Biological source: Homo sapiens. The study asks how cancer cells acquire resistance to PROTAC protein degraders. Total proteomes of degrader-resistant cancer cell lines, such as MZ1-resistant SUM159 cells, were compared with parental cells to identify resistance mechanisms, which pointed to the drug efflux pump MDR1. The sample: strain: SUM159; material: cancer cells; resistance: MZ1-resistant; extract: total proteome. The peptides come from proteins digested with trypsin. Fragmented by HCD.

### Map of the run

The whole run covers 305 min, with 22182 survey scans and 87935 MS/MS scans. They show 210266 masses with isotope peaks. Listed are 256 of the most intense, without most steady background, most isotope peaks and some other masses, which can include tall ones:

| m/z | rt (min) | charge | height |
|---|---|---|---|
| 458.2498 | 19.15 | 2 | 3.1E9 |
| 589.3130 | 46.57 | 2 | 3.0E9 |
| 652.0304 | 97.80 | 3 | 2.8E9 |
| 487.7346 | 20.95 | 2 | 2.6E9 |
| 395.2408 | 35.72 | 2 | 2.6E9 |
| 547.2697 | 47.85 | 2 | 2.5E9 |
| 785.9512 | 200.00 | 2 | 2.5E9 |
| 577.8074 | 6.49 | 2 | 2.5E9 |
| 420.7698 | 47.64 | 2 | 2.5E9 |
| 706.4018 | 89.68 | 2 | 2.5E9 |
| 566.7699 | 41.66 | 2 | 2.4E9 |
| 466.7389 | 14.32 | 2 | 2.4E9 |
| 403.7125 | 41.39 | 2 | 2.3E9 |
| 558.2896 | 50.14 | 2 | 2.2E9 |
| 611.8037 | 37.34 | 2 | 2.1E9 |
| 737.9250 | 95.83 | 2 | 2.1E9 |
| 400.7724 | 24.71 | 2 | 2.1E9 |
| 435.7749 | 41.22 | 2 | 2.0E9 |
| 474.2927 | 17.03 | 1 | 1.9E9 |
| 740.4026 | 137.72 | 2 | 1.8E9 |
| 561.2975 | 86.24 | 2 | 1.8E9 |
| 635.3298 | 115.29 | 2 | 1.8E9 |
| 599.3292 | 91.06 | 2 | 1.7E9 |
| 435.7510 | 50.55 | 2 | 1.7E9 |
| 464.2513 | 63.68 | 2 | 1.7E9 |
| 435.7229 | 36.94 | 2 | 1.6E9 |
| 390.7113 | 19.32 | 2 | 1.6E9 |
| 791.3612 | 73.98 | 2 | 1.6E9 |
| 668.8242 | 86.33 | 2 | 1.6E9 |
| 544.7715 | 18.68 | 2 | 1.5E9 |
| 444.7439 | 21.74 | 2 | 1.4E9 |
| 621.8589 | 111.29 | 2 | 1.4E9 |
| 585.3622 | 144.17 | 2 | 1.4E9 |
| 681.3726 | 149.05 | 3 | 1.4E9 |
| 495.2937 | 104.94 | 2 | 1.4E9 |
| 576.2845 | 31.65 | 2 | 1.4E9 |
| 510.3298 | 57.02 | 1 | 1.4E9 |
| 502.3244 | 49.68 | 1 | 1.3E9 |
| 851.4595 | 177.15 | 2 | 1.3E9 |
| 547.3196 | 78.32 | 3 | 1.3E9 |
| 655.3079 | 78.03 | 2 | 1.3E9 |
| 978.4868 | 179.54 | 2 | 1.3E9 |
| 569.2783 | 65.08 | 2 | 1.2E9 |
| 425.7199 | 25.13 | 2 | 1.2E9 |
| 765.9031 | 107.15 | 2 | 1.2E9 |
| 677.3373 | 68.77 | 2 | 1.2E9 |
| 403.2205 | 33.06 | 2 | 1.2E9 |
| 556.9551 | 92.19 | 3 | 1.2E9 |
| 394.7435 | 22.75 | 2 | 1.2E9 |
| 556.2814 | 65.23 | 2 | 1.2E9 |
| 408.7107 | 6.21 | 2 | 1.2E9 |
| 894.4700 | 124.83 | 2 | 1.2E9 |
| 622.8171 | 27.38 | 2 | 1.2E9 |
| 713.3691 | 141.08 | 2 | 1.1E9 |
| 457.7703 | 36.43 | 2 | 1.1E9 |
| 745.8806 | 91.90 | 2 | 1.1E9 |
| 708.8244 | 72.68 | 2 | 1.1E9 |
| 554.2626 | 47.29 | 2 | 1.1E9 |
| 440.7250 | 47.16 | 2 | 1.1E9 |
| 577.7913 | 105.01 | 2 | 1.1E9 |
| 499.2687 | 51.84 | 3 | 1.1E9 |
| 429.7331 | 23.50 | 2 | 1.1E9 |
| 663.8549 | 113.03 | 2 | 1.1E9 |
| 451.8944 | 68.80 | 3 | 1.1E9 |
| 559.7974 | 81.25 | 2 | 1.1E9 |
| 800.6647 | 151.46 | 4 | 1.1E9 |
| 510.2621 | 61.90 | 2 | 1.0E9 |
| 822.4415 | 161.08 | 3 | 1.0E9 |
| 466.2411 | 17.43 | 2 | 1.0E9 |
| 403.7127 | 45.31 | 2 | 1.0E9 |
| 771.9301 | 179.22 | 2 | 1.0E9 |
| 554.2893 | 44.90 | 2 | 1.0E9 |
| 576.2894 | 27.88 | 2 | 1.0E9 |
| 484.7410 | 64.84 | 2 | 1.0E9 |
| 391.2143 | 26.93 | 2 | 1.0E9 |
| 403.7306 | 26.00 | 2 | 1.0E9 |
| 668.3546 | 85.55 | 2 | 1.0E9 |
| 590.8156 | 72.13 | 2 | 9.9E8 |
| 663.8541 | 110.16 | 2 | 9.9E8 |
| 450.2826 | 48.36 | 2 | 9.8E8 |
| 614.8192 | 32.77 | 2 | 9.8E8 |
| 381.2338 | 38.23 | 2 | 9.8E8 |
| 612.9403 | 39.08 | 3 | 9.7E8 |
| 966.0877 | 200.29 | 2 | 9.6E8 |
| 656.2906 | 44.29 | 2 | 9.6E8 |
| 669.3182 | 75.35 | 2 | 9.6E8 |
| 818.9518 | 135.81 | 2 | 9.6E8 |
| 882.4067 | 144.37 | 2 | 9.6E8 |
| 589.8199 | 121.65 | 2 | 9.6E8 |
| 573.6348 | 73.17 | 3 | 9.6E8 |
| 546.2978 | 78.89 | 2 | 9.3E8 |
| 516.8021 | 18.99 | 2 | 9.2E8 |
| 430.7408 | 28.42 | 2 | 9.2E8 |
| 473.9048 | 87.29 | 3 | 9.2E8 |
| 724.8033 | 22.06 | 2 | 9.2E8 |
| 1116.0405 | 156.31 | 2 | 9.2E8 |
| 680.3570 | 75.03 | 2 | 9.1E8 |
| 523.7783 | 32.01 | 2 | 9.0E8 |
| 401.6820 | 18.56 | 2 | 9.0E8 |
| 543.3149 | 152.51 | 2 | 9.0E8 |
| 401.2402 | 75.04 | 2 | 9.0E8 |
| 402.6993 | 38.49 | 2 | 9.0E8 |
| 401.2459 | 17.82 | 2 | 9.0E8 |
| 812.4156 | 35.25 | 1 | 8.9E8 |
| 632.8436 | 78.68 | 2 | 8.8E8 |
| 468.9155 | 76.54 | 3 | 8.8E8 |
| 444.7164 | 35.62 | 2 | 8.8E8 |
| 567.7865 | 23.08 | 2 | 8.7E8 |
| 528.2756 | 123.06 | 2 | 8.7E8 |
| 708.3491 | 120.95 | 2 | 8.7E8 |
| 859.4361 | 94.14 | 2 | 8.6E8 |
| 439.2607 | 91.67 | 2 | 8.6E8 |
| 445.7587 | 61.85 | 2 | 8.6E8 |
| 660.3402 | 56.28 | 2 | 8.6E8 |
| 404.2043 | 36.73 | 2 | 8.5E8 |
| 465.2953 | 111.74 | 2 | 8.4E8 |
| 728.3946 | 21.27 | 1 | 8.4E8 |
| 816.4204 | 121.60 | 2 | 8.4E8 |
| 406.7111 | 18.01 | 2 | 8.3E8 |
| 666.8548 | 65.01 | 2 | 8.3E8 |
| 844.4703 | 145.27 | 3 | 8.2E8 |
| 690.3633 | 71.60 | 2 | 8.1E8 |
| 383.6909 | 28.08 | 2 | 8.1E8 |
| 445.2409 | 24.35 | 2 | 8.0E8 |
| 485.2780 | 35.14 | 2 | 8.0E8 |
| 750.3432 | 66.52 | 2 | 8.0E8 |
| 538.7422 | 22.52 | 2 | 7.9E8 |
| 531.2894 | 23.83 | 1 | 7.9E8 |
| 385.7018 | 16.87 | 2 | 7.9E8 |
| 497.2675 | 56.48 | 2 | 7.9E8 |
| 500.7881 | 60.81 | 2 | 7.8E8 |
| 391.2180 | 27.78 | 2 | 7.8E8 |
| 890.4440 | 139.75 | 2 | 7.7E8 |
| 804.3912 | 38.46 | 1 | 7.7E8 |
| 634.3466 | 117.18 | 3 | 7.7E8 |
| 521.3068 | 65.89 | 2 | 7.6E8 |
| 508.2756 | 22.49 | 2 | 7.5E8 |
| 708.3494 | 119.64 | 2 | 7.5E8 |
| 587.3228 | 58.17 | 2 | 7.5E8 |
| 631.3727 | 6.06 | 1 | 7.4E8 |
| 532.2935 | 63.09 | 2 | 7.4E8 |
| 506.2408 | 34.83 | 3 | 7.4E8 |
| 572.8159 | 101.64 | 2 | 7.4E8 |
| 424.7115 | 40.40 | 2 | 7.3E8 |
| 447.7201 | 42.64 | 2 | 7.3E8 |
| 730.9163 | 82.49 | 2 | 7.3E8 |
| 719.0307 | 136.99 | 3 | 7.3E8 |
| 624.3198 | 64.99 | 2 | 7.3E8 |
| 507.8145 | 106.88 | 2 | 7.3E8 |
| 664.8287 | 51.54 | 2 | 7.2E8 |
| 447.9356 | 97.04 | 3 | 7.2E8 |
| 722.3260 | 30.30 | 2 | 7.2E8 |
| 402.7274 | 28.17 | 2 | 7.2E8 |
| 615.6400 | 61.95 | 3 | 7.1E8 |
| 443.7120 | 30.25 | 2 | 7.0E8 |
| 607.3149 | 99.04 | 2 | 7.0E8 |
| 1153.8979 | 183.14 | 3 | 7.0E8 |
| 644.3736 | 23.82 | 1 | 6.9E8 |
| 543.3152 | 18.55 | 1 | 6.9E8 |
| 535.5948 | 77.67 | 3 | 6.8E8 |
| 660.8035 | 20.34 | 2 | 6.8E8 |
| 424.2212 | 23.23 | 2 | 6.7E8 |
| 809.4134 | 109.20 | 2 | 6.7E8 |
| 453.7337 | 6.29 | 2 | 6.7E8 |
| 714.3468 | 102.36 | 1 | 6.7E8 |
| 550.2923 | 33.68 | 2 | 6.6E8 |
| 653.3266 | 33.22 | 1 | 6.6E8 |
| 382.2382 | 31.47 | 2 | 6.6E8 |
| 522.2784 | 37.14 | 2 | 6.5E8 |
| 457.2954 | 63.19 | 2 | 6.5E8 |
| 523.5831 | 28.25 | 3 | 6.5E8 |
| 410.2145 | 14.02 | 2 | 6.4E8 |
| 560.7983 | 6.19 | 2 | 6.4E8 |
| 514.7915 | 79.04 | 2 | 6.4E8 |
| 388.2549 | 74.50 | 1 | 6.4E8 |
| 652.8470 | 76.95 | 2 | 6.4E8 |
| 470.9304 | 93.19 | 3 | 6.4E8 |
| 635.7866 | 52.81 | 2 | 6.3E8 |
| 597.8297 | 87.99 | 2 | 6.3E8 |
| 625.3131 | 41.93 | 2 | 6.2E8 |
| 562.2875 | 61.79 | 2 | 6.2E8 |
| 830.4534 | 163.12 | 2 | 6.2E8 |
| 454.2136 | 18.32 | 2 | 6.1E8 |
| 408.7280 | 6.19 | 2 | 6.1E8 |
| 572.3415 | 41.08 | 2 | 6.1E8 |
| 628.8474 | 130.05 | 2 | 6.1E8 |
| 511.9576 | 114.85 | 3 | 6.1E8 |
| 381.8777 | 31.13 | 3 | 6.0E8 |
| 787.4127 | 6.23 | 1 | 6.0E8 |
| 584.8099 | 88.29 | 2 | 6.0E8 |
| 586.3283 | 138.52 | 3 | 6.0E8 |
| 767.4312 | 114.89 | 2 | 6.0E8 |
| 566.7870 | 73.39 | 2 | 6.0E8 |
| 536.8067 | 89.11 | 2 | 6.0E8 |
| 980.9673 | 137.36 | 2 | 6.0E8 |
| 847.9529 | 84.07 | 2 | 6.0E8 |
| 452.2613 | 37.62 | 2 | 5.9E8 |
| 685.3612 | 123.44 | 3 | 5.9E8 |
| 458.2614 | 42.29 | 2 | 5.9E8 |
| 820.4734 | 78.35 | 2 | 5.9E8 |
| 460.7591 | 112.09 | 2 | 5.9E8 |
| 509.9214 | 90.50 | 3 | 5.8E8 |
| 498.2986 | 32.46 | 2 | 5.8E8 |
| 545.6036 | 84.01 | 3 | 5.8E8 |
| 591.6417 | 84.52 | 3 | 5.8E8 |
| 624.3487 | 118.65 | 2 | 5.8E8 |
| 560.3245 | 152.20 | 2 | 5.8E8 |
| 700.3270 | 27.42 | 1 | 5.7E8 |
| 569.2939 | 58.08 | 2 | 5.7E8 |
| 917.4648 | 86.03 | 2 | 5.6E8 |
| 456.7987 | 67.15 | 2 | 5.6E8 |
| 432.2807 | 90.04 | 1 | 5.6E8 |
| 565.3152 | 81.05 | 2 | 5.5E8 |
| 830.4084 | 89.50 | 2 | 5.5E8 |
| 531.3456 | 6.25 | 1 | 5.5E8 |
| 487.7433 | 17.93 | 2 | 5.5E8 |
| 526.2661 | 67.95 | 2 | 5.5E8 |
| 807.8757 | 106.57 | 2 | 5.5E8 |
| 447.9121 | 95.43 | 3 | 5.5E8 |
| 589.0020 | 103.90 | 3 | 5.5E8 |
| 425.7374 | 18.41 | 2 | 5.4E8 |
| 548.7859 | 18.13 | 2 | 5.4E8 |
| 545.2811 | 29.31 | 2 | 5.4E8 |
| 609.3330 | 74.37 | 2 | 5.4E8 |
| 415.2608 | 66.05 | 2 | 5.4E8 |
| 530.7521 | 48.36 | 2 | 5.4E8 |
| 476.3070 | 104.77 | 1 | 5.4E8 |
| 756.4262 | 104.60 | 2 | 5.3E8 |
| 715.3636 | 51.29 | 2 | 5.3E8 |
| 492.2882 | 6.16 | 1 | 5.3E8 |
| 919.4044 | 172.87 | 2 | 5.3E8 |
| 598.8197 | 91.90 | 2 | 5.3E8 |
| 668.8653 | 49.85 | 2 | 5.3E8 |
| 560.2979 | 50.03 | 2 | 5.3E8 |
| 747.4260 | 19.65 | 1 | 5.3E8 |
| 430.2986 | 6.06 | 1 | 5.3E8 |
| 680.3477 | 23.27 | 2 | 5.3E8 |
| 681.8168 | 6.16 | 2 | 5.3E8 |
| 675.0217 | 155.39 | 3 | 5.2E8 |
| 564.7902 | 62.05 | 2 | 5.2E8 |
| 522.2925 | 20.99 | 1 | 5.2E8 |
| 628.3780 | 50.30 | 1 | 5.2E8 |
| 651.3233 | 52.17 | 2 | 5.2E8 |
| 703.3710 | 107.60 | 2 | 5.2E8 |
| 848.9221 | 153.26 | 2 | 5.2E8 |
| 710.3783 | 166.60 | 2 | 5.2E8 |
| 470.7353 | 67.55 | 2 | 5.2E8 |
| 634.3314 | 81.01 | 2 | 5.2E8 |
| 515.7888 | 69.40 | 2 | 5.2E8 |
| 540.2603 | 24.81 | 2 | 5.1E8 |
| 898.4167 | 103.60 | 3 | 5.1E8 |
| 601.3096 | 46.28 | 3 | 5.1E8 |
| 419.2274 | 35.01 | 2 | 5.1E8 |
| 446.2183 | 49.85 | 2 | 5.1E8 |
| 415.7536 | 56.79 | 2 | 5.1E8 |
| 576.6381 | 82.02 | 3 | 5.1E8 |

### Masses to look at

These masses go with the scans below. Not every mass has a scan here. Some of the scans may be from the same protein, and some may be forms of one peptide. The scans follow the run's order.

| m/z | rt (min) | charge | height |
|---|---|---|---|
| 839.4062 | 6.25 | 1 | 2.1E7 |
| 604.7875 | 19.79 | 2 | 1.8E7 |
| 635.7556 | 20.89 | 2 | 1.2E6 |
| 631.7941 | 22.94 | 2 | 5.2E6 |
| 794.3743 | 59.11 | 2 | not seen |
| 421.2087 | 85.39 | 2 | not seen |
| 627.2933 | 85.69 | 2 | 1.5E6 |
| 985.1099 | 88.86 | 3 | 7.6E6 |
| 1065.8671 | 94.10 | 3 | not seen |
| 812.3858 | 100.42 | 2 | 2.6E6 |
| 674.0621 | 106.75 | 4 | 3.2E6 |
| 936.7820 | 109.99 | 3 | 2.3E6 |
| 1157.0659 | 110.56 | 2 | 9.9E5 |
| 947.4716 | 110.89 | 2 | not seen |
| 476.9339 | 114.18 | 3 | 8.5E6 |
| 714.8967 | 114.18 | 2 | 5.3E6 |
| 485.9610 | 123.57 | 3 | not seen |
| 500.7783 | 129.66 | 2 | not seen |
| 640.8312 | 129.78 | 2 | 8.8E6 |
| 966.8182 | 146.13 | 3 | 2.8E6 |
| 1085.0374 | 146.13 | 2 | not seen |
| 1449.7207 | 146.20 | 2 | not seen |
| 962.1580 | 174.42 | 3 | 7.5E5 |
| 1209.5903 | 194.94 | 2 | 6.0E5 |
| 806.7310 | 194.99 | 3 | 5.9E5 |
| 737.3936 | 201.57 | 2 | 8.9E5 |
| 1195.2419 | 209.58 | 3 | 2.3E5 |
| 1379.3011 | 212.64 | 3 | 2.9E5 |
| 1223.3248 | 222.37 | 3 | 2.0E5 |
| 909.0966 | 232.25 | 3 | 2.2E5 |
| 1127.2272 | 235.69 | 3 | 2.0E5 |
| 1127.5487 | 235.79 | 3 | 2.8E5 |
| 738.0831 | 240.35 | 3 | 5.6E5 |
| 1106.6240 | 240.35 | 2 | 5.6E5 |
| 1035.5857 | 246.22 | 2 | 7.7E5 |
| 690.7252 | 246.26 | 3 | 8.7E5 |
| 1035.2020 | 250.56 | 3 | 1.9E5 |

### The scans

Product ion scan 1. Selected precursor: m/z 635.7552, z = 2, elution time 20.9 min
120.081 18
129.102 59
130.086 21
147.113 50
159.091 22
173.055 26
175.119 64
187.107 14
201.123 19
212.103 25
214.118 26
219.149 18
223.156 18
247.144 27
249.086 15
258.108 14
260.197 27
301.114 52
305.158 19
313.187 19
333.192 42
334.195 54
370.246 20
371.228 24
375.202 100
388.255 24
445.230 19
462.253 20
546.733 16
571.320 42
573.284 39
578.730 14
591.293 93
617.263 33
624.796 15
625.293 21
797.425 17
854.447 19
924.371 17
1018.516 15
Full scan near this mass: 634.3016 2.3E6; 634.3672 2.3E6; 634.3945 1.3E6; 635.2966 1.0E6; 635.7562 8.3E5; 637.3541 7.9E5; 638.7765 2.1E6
Proposed sequence: NPAM(ox)M(ox)QEMMR
Match probability: 0.60
Next best: NPAM(ox)MQEM(ox)MR - 0.10; NPAM(ox)MQEMM(ox)R - 0.05; NPAMM(ox)QEM(ox)MR - 0.05; something else - 0.20
These differ only in where the modification sits.
From: Ubiquilin-1 (UBQLN1, Q9UMX0) (or a close relative)
What each peak is for the leading candidate:
y1+	175.119
b2+	212.103
y7-CH4SO+	924.371
y9-CH4SO++	546.733
y9++	578.730

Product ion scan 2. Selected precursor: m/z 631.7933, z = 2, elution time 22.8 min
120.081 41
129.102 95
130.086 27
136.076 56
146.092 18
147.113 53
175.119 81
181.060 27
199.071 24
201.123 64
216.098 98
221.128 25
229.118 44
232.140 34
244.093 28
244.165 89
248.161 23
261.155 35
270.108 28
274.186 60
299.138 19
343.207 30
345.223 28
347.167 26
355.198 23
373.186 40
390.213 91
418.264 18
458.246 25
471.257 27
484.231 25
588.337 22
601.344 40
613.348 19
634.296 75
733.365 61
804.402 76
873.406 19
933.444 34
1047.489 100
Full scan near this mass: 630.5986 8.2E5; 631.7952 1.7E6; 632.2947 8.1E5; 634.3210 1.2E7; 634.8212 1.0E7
Proposed sequence: SQNEAVC(cam)EGLR
Match probability: 0.99
From: Protein regulator of cytokinesis 1 (PRC1, O43663)
What each peak is:
y9+	1047.489
b2+	216.098
y1+	175.119
y7+	804.402
y5+	634.296
y6+	733.365
y8+	933.444
y3+	345.223
b2-NH3+	199.071

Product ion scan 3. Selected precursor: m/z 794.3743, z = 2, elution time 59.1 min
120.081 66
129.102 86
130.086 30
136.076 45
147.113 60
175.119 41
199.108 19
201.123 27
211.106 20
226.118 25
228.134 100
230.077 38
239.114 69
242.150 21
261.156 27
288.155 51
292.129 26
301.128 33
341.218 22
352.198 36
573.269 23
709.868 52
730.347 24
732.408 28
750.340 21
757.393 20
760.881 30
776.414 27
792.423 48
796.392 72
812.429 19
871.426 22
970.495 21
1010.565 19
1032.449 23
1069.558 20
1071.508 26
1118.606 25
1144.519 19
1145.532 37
Proposed sequence: VQLAM(ox)QTYEM(ox)VDK
Match probability: 0.90
From: Inhibitor of growth protein 4 (ING4, Q9UNL4) (or a close relative)
What each peak is:
b2+	228.134
y1-H2O+	129.102
y1+	147.113
immonium Y	136.076
y1-NH3+	130.086
b3+	341.218
b2-NH3+	211.106

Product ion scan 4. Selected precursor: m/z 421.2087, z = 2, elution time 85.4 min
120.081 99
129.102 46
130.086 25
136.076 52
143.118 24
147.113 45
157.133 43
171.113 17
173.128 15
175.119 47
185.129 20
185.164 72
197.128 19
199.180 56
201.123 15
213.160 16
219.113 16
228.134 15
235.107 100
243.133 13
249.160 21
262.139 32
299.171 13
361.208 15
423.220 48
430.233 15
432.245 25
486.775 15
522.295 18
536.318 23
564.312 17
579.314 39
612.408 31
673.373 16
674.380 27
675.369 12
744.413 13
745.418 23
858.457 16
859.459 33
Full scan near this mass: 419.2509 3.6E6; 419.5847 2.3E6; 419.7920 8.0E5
Proposed sequence: DFFAVDK
Match probability: 0.98
From: Condensin-2 complex subunit D3 (NCAPD3, P42695)
What each peak is:
a2+	235.107
immonium F	120.081
y1-H2O+	129.102
y1+	147.113
y5+	579.314
y2+	262.139
y1-NH3+	130.086
y4+	432.245
y3+	361.208

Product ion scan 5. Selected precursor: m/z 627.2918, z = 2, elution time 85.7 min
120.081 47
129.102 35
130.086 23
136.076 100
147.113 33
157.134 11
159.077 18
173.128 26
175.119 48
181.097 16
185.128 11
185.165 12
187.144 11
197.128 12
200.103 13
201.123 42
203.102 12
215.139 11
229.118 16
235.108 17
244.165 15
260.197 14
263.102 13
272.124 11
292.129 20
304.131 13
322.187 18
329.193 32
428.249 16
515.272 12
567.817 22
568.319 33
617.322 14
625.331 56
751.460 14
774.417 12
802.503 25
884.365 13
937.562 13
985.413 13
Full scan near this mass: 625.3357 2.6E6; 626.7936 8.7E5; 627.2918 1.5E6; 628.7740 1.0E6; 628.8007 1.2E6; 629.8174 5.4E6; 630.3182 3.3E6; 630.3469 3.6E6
Proposed sequence: EVM(ox)NTFWPGR via the M+1 peak
Match probability: 0.30
Next best: something else - 0.70
From: Sacsin (SACS, Q9NZJ4), if the peptide is right
What each peak is:
y1+	175.119
immonium F	120.081
a2+	201.123
y3+	329.193
b2+	229.118
y4+	515.272

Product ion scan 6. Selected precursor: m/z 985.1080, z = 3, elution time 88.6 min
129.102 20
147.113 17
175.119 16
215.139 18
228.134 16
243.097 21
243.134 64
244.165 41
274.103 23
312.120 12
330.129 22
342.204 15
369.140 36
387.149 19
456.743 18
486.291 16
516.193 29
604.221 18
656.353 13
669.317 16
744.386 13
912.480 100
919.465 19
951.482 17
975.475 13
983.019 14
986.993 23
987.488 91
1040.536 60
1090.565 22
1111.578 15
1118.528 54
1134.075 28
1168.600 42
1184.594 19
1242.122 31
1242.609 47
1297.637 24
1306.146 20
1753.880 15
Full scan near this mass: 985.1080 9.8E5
Proposed sequence: unassigned

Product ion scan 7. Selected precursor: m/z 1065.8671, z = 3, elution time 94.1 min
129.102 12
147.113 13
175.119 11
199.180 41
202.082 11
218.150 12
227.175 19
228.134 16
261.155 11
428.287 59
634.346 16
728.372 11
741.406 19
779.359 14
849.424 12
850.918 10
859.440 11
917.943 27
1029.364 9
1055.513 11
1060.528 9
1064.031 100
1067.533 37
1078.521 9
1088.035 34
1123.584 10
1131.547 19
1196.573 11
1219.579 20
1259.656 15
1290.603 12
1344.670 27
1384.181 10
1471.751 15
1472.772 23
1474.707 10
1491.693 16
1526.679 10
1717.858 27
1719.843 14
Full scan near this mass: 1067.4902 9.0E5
Proposed sequence: LNTTTM(ox)SNATANSSIRPIFGGTVYHSPVSR
Match probability: 0.60
Next best: something else - 0.40
From: Protein regulator of cytokinesis 1 (PRC1, O43663), if the peptide is right
What each peak is:
b21-NH3++	1067.533
b2+	228.134
y24++	1259.656
y1+	175.119
y21++	1123.584

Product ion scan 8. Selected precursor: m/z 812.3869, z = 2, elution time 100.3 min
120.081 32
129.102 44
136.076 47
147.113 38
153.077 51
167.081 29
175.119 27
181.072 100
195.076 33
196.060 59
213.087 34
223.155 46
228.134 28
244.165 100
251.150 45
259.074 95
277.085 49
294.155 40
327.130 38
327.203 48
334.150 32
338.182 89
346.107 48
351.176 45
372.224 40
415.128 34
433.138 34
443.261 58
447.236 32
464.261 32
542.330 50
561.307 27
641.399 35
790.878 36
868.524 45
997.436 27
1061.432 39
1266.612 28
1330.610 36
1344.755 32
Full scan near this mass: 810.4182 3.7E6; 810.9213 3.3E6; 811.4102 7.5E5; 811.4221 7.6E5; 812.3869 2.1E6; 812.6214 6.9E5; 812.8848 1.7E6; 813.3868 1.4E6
Proposed sequence: (carb)-HIGLVYSGM(ox)GPDYR
Match probability: 0.80
Next best: something else - 0.20
From: Proteasome subunit alpha type-2 (PSMA2, P25787), if the peptide is right
What each peak is:
b1+	181.072
y2+	338.182
a1+	153.077
immonium Y	136.076
b3+	351.176
b2+	294.155
y9+	1061.432
y12+	1330.610
b4+	464.261
y12-CH4SO+	1266.612
y9-CH4SO+	997.436
y1+	175.119

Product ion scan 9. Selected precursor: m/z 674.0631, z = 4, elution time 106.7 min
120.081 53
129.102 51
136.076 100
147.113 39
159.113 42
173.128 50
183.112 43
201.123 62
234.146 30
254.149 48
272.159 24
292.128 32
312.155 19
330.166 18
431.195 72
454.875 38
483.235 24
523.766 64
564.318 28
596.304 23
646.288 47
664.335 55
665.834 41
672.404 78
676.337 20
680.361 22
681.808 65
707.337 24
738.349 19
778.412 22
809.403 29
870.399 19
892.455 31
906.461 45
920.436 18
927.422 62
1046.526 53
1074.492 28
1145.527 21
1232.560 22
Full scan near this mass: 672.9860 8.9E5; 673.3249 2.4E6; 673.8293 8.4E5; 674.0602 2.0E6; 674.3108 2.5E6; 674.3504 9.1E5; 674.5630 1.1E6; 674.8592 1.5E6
Proposed sequence: QTSNRSEPSGEINIDSSGETVGSGER
Match probability: 0.60
Next best: something else - 0.40
From: Condensin-2 complex subunit D3 (NCAPD3, P42695), if the peptide is right
What each peak is:
b4+	431.195
y24++	1232.560

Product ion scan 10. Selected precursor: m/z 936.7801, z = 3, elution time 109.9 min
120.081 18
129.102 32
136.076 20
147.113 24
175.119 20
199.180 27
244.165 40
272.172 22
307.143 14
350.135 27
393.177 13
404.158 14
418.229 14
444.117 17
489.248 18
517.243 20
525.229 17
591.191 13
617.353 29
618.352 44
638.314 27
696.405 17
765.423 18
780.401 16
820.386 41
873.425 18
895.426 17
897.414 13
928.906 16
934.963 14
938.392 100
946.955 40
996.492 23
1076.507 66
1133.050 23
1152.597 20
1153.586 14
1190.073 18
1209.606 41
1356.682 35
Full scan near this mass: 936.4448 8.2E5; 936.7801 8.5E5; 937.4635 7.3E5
Proposed sequence: EPTTNIC(cam)VFADEQVDRSPTGSGVTAR via the M+1 peak
Match probability: 0.90
From: Trans-3-hydroxy-L-proline dehydratase (L3HYPDH, Q96EM0)
What each peak is:
y20++	1076.507
y18++	946.955
b6-H2O+	638.314
y19++	996.492
y21++	1133.050
y1+	175.119
y22++	1190.073
y17++	873.425
immonium F	120.081
b5-H2O+	525.229
b8-H2O+	897.414

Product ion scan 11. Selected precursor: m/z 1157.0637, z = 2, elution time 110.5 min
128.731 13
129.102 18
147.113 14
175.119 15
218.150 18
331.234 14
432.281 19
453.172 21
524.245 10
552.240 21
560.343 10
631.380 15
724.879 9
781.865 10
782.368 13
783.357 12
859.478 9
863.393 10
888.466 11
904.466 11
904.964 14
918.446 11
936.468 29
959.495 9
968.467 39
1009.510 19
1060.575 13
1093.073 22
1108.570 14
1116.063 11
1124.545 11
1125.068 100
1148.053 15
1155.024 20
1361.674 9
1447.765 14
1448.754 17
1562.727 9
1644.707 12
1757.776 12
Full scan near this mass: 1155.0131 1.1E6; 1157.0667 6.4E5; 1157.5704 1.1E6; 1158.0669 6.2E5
Proposed sequence: YTLPLYHAM(ox)M(ox)GGSEVAQTLAK
Match probability: 0.99
From: Aminopeptidase B (RNPEP, Q9H4A4)
What each peak is:
prec-CH4SO++	1125.068
y18++	968.467
y18-CH4SO++	936.468
y4+	432.281
y1-H2O+	129.102
y2+	218.150
y6+	631.380
prec-H2O++	1148.053
y1+	147.113
y3+	331.234
y15++ M+1	782.368
y11+	1060.575
b7+	888.466
y5+	560.343
y15++	781.865
y16++	863.393
y15+	1562.727
b8+	959.495
y14-CH4SO+	1361.674
y8+	859.478

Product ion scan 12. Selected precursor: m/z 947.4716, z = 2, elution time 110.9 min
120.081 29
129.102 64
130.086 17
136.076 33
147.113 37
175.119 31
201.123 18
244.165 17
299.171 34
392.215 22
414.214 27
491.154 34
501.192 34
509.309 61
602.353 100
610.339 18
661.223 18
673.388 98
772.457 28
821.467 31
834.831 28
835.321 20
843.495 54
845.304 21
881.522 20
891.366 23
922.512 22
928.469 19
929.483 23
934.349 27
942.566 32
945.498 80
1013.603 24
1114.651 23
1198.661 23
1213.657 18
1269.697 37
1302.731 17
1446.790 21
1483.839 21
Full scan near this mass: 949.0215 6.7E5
Proposed sequence: (ac)-SSNC(cam)TSTTAVAVAPLSASK
Match probability: 0.90
From: Phosphatidylinositol 5-phosphate 4-kinase type-2 beta (PIP4K2B, P78356)
What each peak is:
y6+	602.353
y7+	673.388
y1-H2O+	129.102
y9+	843.495
y1+	147.113
b4+	491.154
y10+	942.566
y8+	772.457
y11+	1013.603
y13-NH3+	1198.661
y12+	1114.651
y4+	392.215
b6-H2O+	661.223
int LS	201.123
y1-NH3+	130.086
y14+	1302.731

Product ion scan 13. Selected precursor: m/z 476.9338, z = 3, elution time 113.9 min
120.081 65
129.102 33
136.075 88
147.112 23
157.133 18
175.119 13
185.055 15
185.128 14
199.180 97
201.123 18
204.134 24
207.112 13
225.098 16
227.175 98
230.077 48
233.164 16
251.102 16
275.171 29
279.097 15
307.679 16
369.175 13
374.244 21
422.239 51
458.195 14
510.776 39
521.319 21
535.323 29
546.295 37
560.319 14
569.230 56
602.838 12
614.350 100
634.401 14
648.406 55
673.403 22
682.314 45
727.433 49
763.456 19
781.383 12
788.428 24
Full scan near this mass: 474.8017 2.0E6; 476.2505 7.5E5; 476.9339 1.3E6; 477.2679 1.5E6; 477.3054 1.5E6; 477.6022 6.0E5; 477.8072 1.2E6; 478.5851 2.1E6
Proposed sequence: SHTDQLVLIFAGK
Match probability: 0.99
From: Ubiquilin-1 (UBQLN1, Q9UMX0)
What each peak is:
immonium F	120.081
b5+	569.230
y6+	648.406
y4+	422.239
b6+	682.314
y1-H2O+	129.102
y3+	275.171
y5+	535.323
y2+	204.134
y1+	147.112
y7++	374.244
b2+	225.098
b7+	781.383

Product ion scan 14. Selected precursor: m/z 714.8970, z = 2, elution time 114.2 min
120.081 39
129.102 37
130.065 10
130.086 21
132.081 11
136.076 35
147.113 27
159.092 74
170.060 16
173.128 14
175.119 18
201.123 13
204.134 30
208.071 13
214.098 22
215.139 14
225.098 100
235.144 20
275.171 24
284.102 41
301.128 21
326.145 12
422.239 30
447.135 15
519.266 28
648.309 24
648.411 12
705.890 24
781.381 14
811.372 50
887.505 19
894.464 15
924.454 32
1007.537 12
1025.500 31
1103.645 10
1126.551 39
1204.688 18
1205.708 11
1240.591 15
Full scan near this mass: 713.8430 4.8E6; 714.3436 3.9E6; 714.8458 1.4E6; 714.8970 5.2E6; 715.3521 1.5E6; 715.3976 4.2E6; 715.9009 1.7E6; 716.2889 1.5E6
The same neutral mass as scan 13, in a different charge state and at about the same time. The peaks in common include scan 13's b2+, b7+, y1+, y2+, y3+, y4+ and y6+.
Proposed sequence: SHTDQLVLIFAGK
Match probability: 0.99
From: Ubiquilin-1 (UBQLN1, Q9UMX0)
What each peak is:
b2+	225.098
immonium F	120.081
y1-H2O+	129.102
y2+	204.134
y4+	422.239
y1+	147.113
prec-H2O++	705.890
y3+	275.171
y1-NH3+	130.086
y11+	1204.688
b8+	894.464
b7+	781.381
b3+	326.145
y6+	648.411
y10+	1103.645
Looks chimeric with: WNTTLYEGTWR, 2+, precursor 713.84. Ions: y1+ 175.119, b2+ 301.128, y4+ 519.266, y5+ 648.309, y6+ 811.372, y7+ 924.454, y8+ 1025.500, y9+ 1126.551, y10+ 1240.591

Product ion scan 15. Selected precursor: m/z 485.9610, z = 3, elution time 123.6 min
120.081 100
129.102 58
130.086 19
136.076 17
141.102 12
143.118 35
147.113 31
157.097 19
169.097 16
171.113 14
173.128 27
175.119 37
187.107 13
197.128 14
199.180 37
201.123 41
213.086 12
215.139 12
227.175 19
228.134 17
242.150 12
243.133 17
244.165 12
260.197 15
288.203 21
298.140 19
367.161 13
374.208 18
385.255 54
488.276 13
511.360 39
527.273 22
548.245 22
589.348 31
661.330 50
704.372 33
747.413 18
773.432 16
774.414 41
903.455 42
Proposed sequence: KVIGILQDGFPIR
Match probability: 0.99
From: Alpha-tocopherol transfer protein-like (TTPAL, Q9BTX7)
What each peak is:
immonium F	120.081
y3+	385.255
b5+	511.360
y1+	175.119
y6+	704.372
y5+	589.348
y2+	288.203

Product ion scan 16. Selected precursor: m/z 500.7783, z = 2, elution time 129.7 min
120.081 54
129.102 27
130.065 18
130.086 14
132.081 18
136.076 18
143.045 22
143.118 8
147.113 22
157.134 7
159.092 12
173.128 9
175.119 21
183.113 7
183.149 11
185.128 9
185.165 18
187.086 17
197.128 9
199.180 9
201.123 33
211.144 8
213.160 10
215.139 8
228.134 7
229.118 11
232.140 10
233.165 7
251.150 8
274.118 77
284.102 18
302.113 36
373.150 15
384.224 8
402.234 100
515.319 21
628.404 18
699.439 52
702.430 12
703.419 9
Proposed sequence: DWALLPGTK
Match probability: 0.99
From: Sacsin (SACS, Q9NZJ4)
What each peak is:
y4+	402.234
a2+	274.118
y7+	699.439
b2+	302.113
y1-H2O+	129.102
y1+	147.113
y5+	515.319
b2-H2O+	284.102
y6+	628.404
b3+	373.150
y1-NH3+	130.086
immonium W	159.092
int LP-CO	183.149
int AL	185.128
int LP	211.144
y4-H2O+	384.224
int AL-CO	157.134

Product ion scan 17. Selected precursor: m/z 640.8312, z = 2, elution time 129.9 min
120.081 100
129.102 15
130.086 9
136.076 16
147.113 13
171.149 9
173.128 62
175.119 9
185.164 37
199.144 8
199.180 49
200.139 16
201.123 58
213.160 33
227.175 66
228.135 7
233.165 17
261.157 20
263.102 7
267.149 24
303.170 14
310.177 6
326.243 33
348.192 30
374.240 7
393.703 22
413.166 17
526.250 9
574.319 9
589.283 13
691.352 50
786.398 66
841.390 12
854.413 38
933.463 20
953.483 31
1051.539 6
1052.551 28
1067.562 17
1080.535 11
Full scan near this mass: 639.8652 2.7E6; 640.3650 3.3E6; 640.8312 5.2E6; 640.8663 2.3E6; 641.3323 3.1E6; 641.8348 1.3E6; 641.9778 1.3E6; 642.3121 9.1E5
Proposed sequence: SLFFPDEAINK
Match probability: 0.99
From: Glutamate--cysteine ligase catalytic subunit (GCLC, P48506)
What each peak is:
immonium F	120.081
y7+	786.398
a2+	173.128
b2+	201.123
b3+	348.192
y7++	393.703
y8+	933.463
y2+	261.157
int PDEA	413.166
int IN-CO	200.139
y1-H2O+	129.102
y1+	147.113
y9+	1080.535
int PDEAI	526.250
y1-NH3+	130.086
y5+	574.319
y3+	374.240
int IN	228.135

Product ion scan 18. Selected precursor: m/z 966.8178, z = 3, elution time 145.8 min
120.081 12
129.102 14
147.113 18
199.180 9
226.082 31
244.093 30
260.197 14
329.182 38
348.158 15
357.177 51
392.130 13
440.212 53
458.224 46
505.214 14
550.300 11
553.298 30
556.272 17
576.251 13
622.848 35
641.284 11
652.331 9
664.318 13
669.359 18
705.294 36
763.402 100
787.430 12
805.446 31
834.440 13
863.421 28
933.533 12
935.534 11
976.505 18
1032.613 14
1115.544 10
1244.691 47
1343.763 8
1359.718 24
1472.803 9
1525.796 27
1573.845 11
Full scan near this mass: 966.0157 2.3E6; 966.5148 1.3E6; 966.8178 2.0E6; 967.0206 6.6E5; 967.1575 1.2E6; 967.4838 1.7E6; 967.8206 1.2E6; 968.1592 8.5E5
Proposed sequence: IQENALPM(ox)M(ox)LAEPPQNLIAQSQSGTGK
Match probability: 0.90
From: ATP-dependent RNA helicase DDX19A (DDX19A, Q9NUU7)
What each peak is:
y15++	763.402
int PM(ox)M(ox)LAE	705.294
y9+	863.421
y15+	1525.796
y1+	147.113
b6+	669.359
y10+	976.505
b5+	556.272
y1-H2O+	129.102
int LPM(ox)M(ox)	505.214
int PM(ox)M(ox)LA	576.251
int PM(ox)M(ox)	392.130
int PPQNL	550.300
y21++	1115.544
b6-NH3+	652.331

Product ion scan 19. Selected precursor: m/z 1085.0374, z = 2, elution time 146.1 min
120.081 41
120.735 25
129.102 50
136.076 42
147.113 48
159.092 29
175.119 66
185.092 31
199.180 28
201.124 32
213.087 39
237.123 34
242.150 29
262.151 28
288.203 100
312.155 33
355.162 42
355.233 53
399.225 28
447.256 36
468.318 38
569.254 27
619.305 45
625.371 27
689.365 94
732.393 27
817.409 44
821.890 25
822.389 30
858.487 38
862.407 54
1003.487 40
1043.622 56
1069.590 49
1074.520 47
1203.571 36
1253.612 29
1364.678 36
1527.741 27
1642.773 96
Proposed sequence: LLDGIQDNYTFAQPGIQM(ox)K via the M+1 peak
Match probability: 0.35
Next best: LLDGIQDN(deam)YTFAQPGIQM(ox)K - 0.15; something else - 0.50
The 1 Da shift has two readings: isotope or deamidation.
From: TBC1 domain family member 22A (TBC1D22A, Q8WUA7), if the peptide is right
What each peak is for the leading candidate:
y6+	689.365
y1-H2O+	129.102
y1+	147.113
y7+	817.409
immonium Y	136.076
immonium F	120.081
b4+	399.225
a2+	199.180
y6-CH4SO+	625.371

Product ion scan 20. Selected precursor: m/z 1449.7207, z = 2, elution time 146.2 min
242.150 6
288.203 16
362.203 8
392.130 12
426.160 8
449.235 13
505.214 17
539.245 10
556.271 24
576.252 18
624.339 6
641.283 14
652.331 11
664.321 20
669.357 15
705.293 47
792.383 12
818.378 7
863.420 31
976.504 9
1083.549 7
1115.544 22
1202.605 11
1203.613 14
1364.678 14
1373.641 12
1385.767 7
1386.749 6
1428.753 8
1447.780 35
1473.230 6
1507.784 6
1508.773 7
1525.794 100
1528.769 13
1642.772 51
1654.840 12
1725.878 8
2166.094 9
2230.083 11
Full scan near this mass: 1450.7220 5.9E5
Same neutral mass as scan 18, at another charge and at about the same time. Shared peaks include that scan's b5+, b6+, y9+, y10+, y15+ and y21++.
Proposed sequence: IQENALPM(ox)M(ox)LAEPPQNLIAQSQSGTGK
Match probability: 0.99
From: ATP-dependent RNA helicase DDX19A (DDX19A, Q9NUU7)
What each peak is:
y15+	1525.794
int PM(ox)M(ox)LAE	705.293
y9+	863.420
b5+	556.271
y21++	1115.544
y7+	664.321
int PM(ox)M(ox)LA	576.252
int LPM(ox)M(ox)	505.214
b6+	669.357
y5+	449.235
b12+	1373.641
y8+	792.383
int PM(ox)M(ox)	392.130
y16+	1654.840
b6-NH3+	652.331
y21+	2230.083
b5-NH3+	539.245
y10+	976.504
y21-CH4SO+	2166.094
y4+	362.203
y17+	1725.878
y14+	1428.753
y21-CH4SO++	1083.549
y15-NH3+	1508.773
b2+	242.150
y15-H2O+	1507.784

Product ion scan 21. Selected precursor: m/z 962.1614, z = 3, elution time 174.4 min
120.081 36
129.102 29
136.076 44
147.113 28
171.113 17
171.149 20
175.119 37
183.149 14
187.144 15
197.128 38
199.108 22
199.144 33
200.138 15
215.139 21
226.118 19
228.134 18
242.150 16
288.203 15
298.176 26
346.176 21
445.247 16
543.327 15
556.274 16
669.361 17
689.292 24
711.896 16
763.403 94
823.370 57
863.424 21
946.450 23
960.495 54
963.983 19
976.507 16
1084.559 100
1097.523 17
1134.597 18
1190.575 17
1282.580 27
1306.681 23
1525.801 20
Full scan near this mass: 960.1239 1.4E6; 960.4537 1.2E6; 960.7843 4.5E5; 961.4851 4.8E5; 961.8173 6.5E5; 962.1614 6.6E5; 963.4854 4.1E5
Proposed sequence: IQENALPM(ox)MLAEPPQNLIAQSQSGTGK via the M+2 peak
Match probability: 0.45
Next best: IQENALPMM(ox)LAEPPQNLIAQSQSGTGK via the M+2 peak - 0.45
These differ only in where the modification sits.
From: ATP-dependent RNA helicase DDX19A (DDX19A, Q9NUU7)
What each peak is for the leading candidate:
y15++	763.403
y1-H2O+	129.102
y1+	147.113
y9+	863.424
y15+	1525.801
b6+	669.361
b5+	556.274
y10+	976.507
b2+	242.150

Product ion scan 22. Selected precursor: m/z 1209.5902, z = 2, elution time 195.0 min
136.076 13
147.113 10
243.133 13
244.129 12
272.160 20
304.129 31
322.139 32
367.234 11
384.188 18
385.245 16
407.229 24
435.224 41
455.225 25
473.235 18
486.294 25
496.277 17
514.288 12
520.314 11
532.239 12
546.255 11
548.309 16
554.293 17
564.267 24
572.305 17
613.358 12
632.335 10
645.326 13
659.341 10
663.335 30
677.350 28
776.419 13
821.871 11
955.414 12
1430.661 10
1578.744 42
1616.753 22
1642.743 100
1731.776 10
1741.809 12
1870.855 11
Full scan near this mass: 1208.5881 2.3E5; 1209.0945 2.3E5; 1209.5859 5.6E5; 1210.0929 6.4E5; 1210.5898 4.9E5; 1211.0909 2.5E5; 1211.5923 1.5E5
Proposed sequence: YSALIEVPDGFTAVM(ox)SASTWEK
Match probability: 0.90
From: Aminopeptidase B (RNPEP, Q9H4A4)
What each peak is:
y15+	1642.743
y15-CH4SO+	1578.744
b4+	435.224
b3+	322.139
b3-H2O+	304.129
b6+	677.350
a4+	407.229
int SAL	272.160
b5+	548.309
int SALI	385.245
b7+	776.419
immonium Y	136.076
int IE	243.133
y16+	1741.809
y8+	955.414
y4-NH3+	546.255
y17+	1870.855
y15++	821.871
a5+	520.314
y1+	147.113
b6-H2O+	659.341
y13+	1430.661

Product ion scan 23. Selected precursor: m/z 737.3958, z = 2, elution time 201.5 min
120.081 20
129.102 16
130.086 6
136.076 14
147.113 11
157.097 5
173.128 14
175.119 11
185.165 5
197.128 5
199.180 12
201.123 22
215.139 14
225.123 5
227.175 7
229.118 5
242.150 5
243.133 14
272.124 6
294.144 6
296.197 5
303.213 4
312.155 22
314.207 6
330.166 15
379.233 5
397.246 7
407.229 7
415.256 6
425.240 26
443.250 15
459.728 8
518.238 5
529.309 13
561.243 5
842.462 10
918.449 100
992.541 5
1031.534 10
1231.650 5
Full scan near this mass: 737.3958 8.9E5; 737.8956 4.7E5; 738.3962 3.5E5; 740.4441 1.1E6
Proposed sequence: ELSLIPFLC(cam)PER
Match probability: 0.99
From: Sacsin (SACS, Q9NZJ4)
What each peak is:
y7+	918.449
b4-H2O+	425.240
b3-H2O+	312.155
int LS	201.123
immonium F	120.081
b4+	443.250
b3+	330.166
a2+	215.139
int LS-CO	173.128
b2+	243.133
int LI-CO	199.180
y1+	175.119
y8+	1031.534
y7++	459.728
int LI	227.175
int LSL	314.207
a4+	415.256
int LSL-H2O	296.197
y4+	561.243
y10+	1231.650
b2-H2O+	225.123

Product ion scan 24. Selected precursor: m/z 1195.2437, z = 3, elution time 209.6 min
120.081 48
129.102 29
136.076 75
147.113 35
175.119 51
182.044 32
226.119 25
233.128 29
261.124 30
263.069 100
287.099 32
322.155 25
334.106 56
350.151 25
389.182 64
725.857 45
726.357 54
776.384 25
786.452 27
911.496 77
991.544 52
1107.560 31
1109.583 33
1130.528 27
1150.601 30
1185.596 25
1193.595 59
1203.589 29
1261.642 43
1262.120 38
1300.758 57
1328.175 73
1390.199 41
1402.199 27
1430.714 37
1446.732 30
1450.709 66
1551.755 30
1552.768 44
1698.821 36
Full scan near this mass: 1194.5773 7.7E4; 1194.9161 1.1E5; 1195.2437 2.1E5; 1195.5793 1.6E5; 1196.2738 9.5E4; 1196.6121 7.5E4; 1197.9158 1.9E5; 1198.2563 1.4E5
Proposed sequence: DM(ox)APYQGPALYVYNNAVFTPEDWHGIQEIAR via the M+2 peak
Match probability: 0.90
From: Sacsin (SACS, Q9NZJ4)
What each peak is:
b2+	263.069
immonium Y	136.076
y12+	1450.709
int PYQ	389.182
b3+	334.106
y12++ M+1	726.357
y1+	175.119
immonium F	120.081
y12++	725.857
y13+ M+1	1552.768
y25++	1430.714
y14+	1698.821
y9+	1109.583
y13+	1551.755
int PY	261.124
int PY-CO	233.128
y24++	1402.199
y7+	786.452
y19++	1130.528
int GPA	226.119
y13++	776.384

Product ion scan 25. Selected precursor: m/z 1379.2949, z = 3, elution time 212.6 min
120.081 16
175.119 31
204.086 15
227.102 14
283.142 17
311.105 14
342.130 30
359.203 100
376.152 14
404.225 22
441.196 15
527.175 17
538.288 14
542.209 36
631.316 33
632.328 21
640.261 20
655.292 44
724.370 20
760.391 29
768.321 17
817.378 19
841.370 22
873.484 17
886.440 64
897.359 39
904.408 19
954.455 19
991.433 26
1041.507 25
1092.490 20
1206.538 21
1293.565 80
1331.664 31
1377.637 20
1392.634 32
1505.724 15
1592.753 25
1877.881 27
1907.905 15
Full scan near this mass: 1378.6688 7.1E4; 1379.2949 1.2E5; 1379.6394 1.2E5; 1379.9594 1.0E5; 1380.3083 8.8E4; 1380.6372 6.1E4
Proposed sequence: M(ox)YTDIQEPMLSAAQEQFGGNPFASLVSNTSSGEGSQPSR via the M+1 peak
Match probability: 0.65
Next best: M(ox)YTDIQEPMLSAAQEQFGGN(deam)PFASLVSNTSSGEGSQPSR - 0.15; M(ox)YTDIQEPMLSAAQEQ(deam)FGGNPFASLVSNTSSGEGSQPSR - 0.05; M(ox)YTDIQEPMLSAAQ(deam)EQFGGNPFASLVSNTSSGEGSQPSR - 0.05
The 1 Da shift has two readings: isotope or deamidation.
From: Ubiquilin-1 (UBQLN1, Q9UMX0)
What each peak is for the leading candidate:
y3+	359.203
y13+	1293.565
b7+	897.359
y6+	631.316
y14+	1392.634
y1+	175.119
y10+	991.433
y16+	1592.753
y12+	1206.538
y11+	1092.490
b5+	640.261
y9+	904.408
y19++	954.455
y8+	817.378
b6+	768.321
b4+	527.175
immonium F	120.081
y19+	1907.905
y15+	1505.724
int EP	227.102
b2+	311.105

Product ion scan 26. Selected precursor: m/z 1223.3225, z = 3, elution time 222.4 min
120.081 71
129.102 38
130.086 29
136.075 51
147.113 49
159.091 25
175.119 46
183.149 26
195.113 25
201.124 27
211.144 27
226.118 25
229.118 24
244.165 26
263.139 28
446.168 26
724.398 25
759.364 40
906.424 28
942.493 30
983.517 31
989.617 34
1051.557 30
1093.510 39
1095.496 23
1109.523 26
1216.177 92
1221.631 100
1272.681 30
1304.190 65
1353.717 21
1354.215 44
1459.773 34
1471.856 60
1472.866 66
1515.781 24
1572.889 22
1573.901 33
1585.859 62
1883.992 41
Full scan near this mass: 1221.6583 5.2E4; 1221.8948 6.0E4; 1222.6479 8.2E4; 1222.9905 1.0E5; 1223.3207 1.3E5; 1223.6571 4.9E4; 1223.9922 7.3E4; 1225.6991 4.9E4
Proposed sequence: FTVSANQLVVPEGDVLLPLSLM(ox)HIAVFPNAQSDK via the M+2 peak
Match probability: 0.55
Next best: something else - 0.45
From: Sacsin (SACS, Q9NZJ4), if the peptide is right
What each peak is:
immonium F	120.081
y24++	1304.190
y1+	147.113
y25++ M+1	1354.215
y17+	1883.992
y7+	759.364
y1-H2O+	129.102
y27++	1459.773
y17++	942.493
y1-NH3+	130.086
y8+	906.424
y25++	1353.717

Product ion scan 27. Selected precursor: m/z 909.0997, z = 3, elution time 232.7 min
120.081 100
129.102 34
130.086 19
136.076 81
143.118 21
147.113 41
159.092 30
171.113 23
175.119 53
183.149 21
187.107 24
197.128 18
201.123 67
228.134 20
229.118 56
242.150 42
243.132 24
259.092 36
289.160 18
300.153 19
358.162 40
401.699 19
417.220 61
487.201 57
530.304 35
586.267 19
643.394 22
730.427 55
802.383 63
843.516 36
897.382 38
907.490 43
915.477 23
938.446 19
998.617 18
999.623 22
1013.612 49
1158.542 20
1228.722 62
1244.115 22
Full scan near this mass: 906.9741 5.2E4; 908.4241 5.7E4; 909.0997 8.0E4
Proposed sequence: no peptide assigned

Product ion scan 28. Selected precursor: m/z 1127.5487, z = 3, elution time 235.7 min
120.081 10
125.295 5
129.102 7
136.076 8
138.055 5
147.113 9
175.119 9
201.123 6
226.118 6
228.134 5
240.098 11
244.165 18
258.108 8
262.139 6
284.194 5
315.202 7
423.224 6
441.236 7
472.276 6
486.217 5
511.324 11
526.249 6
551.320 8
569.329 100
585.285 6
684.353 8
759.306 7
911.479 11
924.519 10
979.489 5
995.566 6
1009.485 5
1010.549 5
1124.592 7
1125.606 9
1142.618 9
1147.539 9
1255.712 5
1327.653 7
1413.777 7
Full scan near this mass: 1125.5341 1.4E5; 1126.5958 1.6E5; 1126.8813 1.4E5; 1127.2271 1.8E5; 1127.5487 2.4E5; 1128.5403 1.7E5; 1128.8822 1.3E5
Proposed sequence: EQEGSDLGPQEQLEQVLN(deam)M(ox)LNVNLDPPLDK via the M+1 peak
Match probability: 0.30
Next best: EQEGSDLGPQEQLEQVLNM(ox)LNVNLDPPLDK via the M+2 peak - 0.30; EQEGSDLGPQEQLEQ(deam)VLNM(ox)LNVNLDPPLDK via the M+1 peak - 0.10; EQEGSDLGPQEQ(deam)LEQVLNM(ox)LNVNLDPPLDK via the M+1 peak - 0.10; something else - 0.20
The 1 Da shift has two readings: isotope or deamidation.
From: Sacsin (SACS, Q9NZJ4), if the peptide is right
What each peak is for the leading candidate:
y5+	569.329
y8+	911.479
b2-H2O+	240.098
y1+	147.113
b2+	258.108
y5-H2O+	551.320
y6+	684.353
y1-H2O+	129.102
b7+	759.306
y10+	1124.592
y4+	472.276
int LDPP	423.224
y2+	262.139
int PQ	226.118
y9+	1010.549
int QV	228.134

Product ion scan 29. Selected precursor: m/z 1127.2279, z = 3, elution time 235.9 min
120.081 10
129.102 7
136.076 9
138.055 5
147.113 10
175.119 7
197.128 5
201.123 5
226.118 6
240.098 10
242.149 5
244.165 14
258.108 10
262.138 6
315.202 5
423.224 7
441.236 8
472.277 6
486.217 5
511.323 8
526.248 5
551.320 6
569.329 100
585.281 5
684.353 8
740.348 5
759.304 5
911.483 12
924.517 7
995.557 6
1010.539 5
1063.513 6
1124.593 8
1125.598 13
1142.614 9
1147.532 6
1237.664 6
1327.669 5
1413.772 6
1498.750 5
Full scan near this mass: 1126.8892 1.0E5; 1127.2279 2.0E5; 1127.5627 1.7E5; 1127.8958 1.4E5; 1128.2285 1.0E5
Proposed sequence: EQEGSDLGPQEQLEQVLNM(ox)LNVNLDPPLDK via the M+1 peak
Match probability: 0.85
Next best: something else - 0.15
From: Sacsin (SACS, Q9NZJ4)
What each peak is:
y5+	569.329
y10+ M+1	1125.598
y8+	911.483
b2-H2O+	240.098
b2+	258.108
y1+	147.113
y10+	1124.593
y6+	684.353
int LDPP	423.224
y1-H2O+	129.102
y5-H2O+	551.320
y2+	262.138
y4+	472.277
y11+	1237.664
int PQ	226.118
b7+	759.304
y9+	1010.539
y13+	1498.750
int QL	242.149

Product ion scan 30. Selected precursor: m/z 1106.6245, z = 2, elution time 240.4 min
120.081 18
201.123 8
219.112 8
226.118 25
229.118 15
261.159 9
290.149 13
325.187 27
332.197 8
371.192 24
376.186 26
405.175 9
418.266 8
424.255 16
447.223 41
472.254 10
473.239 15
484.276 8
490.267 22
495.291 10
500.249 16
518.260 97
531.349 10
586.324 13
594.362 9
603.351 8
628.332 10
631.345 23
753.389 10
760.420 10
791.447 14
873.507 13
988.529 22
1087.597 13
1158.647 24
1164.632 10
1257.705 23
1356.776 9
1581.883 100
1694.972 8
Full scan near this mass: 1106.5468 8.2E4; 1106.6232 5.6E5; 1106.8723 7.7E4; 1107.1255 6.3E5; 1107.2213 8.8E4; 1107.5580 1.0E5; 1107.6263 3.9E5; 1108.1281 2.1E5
Proposed sequence: DLFAALPQVVAVDINDLGTIK
Match probability: 0.90
From: Rho family-interacting cell polarization regulator 1 (RIPOR1, Q6ZS17)
What each peak is:
y15+	1581.883
b5+	518.260
b4+	447.223
int PQV	325.187
b3+	376.186
int PQ	226.118
y11+	1158.647
y12+	1257.705
b6+	631.345
a5+	490.267
y9+	988.529
immonium F	120.081
b5-H2O+	500.249
int PQVV	424.255
b2+	229.118
y15++	791.447
y8+	873.507
y10+	1087.597
int FAA	290.149
int PQVVA	495.291
y5+	531.349
y7+	760.420
int PQVVAV	594.362
y13+	1356.776
int LF	261.159
int FA	219.112
a6+	603.351
y4+	418.266
int LFA	332.197
y16+	1694.972
a2+	201.123

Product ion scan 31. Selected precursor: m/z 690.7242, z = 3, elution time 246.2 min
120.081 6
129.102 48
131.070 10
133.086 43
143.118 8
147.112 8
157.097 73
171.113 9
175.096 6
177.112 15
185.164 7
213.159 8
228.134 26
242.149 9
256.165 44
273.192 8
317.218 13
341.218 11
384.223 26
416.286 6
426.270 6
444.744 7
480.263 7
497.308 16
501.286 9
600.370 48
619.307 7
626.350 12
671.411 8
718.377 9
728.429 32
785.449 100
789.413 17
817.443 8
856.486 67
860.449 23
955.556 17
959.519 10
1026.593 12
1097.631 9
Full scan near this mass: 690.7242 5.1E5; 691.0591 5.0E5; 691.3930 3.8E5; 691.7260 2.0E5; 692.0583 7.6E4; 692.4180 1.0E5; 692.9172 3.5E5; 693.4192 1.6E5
Proposed sequence: (carb)-LVQIEYALAAVAGGAPSVGIK
Match probability: 0.90
From: Proteasome subunit alpha type-2 (PSMA2, P25787)
What each peak is:
y9+	785.449
b1+	157.097
y10+	856.486
a1+	129.102
y6+	600.370
b2+	256.165
y8+	728.429
b3+	384.223
int VQ	228.134
b7+	860.449
y11+	955.556
b6+	789.413
b4+	497.308
y3+	317.218
y12+	1026.593
b5+	626.350
int VQI	341.218
int QI	242.149
y13+	1097.631
int AV	171.113
y1+	147.112
int AV-CO	143.118
y7+	671.411
y4+	416.286

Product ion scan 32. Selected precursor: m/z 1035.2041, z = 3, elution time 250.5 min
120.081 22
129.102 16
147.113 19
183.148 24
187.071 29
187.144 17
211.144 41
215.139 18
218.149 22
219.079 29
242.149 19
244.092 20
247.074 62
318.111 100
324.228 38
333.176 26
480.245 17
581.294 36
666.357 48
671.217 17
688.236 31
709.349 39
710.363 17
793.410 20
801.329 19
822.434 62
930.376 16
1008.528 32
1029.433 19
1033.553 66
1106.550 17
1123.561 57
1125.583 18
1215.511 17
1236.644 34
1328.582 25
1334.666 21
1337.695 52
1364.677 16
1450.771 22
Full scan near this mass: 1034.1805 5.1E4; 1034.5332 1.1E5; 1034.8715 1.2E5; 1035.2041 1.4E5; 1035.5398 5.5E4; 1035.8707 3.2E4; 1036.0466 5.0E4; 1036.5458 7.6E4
Proposed sequence: DAEENEIEVEGLPLLITLDSVLQTFDAK via the M+2 peak
Match probability: 0.99
From: Sacsin (SACS, Q9NZJ4)
What each peak is:
y7+	822.434
y10+	1123.561
y12+	1337.695
int LP	211.144
y6+	709.349
int LPL	324.228
y5+	581.294
y11+	1236.644
y9+	1008.528
b6+	688.236
b2+	187.071
y3+	333.176
b12+	1328.582
int LP-CO	183.148
immonium F	120.081
y2+	218.149
y13+	1450.771
int EN	244.092
b7+	801.329
y1+	147.113
int LQ	242.149
b9+	1029.433
int IT	215.139
b6-NH3+	671.217
y4+	480.245
int IT-CO	187.144
b11+	1215.511
b8+	930.376
y1-H2O+	129.102

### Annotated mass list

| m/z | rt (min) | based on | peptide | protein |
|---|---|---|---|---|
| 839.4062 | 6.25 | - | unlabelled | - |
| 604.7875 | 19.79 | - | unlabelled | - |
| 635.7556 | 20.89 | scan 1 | NPAM(ox)M(ox)QEMMR (site uncertain) | UBQLN1 (or a close relative) |
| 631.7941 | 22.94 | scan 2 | SQNEAVC(cam)EGLR | PRC1 |
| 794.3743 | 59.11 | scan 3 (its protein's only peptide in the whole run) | VQLAM(ox)QTYEM(ox)VDK | ING4 (or a close relative) (rests on one peptide) |
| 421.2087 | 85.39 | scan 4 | DFFAVDK | NCAPD3 |
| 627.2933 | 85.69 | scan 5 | EVM(ox)NTFWPGR via the M+1 peak (only a guess) | SACS, if the peptide is right |
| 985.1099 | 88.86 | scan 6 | unlabelled | - |
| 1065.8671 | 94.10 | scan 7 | LNTTTM(ox)SNATANSSIRPIFGGTVYHSPVSR (uncertain) | PRC1, if the peptide is right |
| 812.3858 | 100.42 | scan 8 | (carb)-HIGLVYSGM(ox)GPDYR (uncertain) | PSMA2, if the peptide is right |
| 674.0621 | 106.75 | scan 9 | QTSNRSEPSGEINIDSSGETVGSGER (uncertain) | NCAPD3, if the peptide is right |
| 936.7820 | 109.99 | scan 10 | EPTTNIC(cam)VFADEQVDRSPTGSGVTAR via the M+1 peak | L3HYPDH |
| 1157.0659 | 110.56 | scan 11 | YTLPLYHAM(ox)M(ox)GGSEVAQTLAK | RNPEP |
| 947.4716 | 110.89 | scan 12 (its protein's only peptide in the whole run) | (ac)-SSNC(cam)TSTTAVAVAPLSASK | PIP4K2B (rests on one peptide) |
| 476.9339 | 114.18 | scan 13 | SHTDQLVLIFAGK | UBQLN1 |
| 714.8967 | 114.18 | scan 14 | SHTDQLVLIFAGK | UBQLN1 |
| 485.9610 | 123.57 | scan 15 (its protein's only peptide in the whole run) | KVIGILQDGFPIR | TTPAL (rests on one peptide) |
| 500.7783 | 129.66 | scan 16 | DWALLPGTK | SACS |
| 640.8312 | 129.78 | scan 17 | SLFFPDEAINK | GCLC |
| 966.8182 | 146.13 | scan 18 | IQENALPM(ox)M(ox)LAEPPQNLIAQSQSGTGK | DDX19A |
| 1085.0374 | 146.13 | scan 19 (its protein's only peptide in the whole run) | LLDGIQDNYTFAQPGIQM(ox)K via the M+1 peak (only a guess) | TBC1D22A, if the peptide is right (rests on one peptide) |
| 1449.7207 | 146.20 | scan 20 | IQENALPM(ox)M(ox)LAEPPQNLIAQSQSGTGK | DDX19A |
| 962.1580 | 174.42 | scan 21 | IQENALPM(ox)MLAEPPQNLIAQSQSGTGK via the M+2 peak (site uncertain) | DDX19A |
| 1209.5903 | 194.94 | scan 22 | YSALIEVPDGFTAVM(ox)SASTWEK | RNPEP |
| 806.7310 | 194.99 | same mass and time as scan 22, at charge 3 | YSALIEVPDGFTAVM(ox)SASTWEK | RNPEP |
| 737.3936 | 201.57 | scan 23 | ELSLIPFLC(cam)PER | SACS |
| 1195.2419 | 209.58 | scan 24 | DM(ox)APYQGPALYVYNNAVFTPEDWHGIQEIAR via the M+2 peak | SACS |
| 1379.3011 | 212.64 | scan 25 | M(ox)YTDIQEPMLSAAQEQFGGNPFASLVSNTSSGEGSQPSR via the M+1 peak (uncertain) | UBQLN1 |
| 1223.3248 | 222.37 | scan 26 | FTVSANQLVVPEGDVLLPLSLM(ox)HIAVFPNAQSDK via the M+2 peak (uncertain) | SACS, if the peptide is right |
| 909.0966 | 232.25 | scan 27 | unlabelled | - |
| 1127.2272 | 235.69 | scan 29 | EQEGSDLGPQEQLEQVLNM(ox)LNVNLDPPLDK via the M+1 peak | SACS |
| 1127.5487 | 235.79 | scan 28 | EQEGSDLGPQEQLEQVLN(deam)M(ox)LNVNLDPPLDK via the M+1 peak (only a guess) | SACS, if the peptide is right |
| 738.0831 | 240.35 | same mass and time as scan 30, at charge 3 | DLFAALPQVVAVDINDLGTIK | RIPOR1 |
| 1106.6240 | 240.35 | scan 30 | DLFAALPQVVAVDINDLGTIK | RIPOR1 |
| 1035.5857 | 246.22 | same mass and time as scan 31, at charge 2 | (carb)-LVQIEYALAAVAGGAPSVGIK | PSMA2 |
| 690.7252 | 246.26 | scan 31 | (carb)-LVQIEYALAAVAGGAPSVGIK | PSMA2 |
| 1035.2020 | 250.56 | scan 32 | DAEENEIEVEGLPLLITLDSVLQTFDAK via the M+2 peak | SACS |

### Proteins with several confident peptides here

- Scans 1, 13, 14 and 25: 3 peptides of Ubiquilin-1 (UBQLN1, Q9UMX0). These scans cover residues 71-83, 244-253 and 275-313 of its 589 residues. 1 of the peptides could also come from a close relative.
- Scans 11 and 22: 2 peptides of Aminopeptidase B (RNPEP, Q9H4A4). These scans cover residues 191-212 and 603-623 of its 650 residues.
- Scans 16, 23, 24, 29 and 32: 5 peptides of Sacsin (SACS, Q9NZJ4). These scans cover residues 147-177, 3142-3169, 3277-3285, 3647-3658 and 3718-3747 of its 4579 residues. Scans 5, 26 and 28 may belong here too.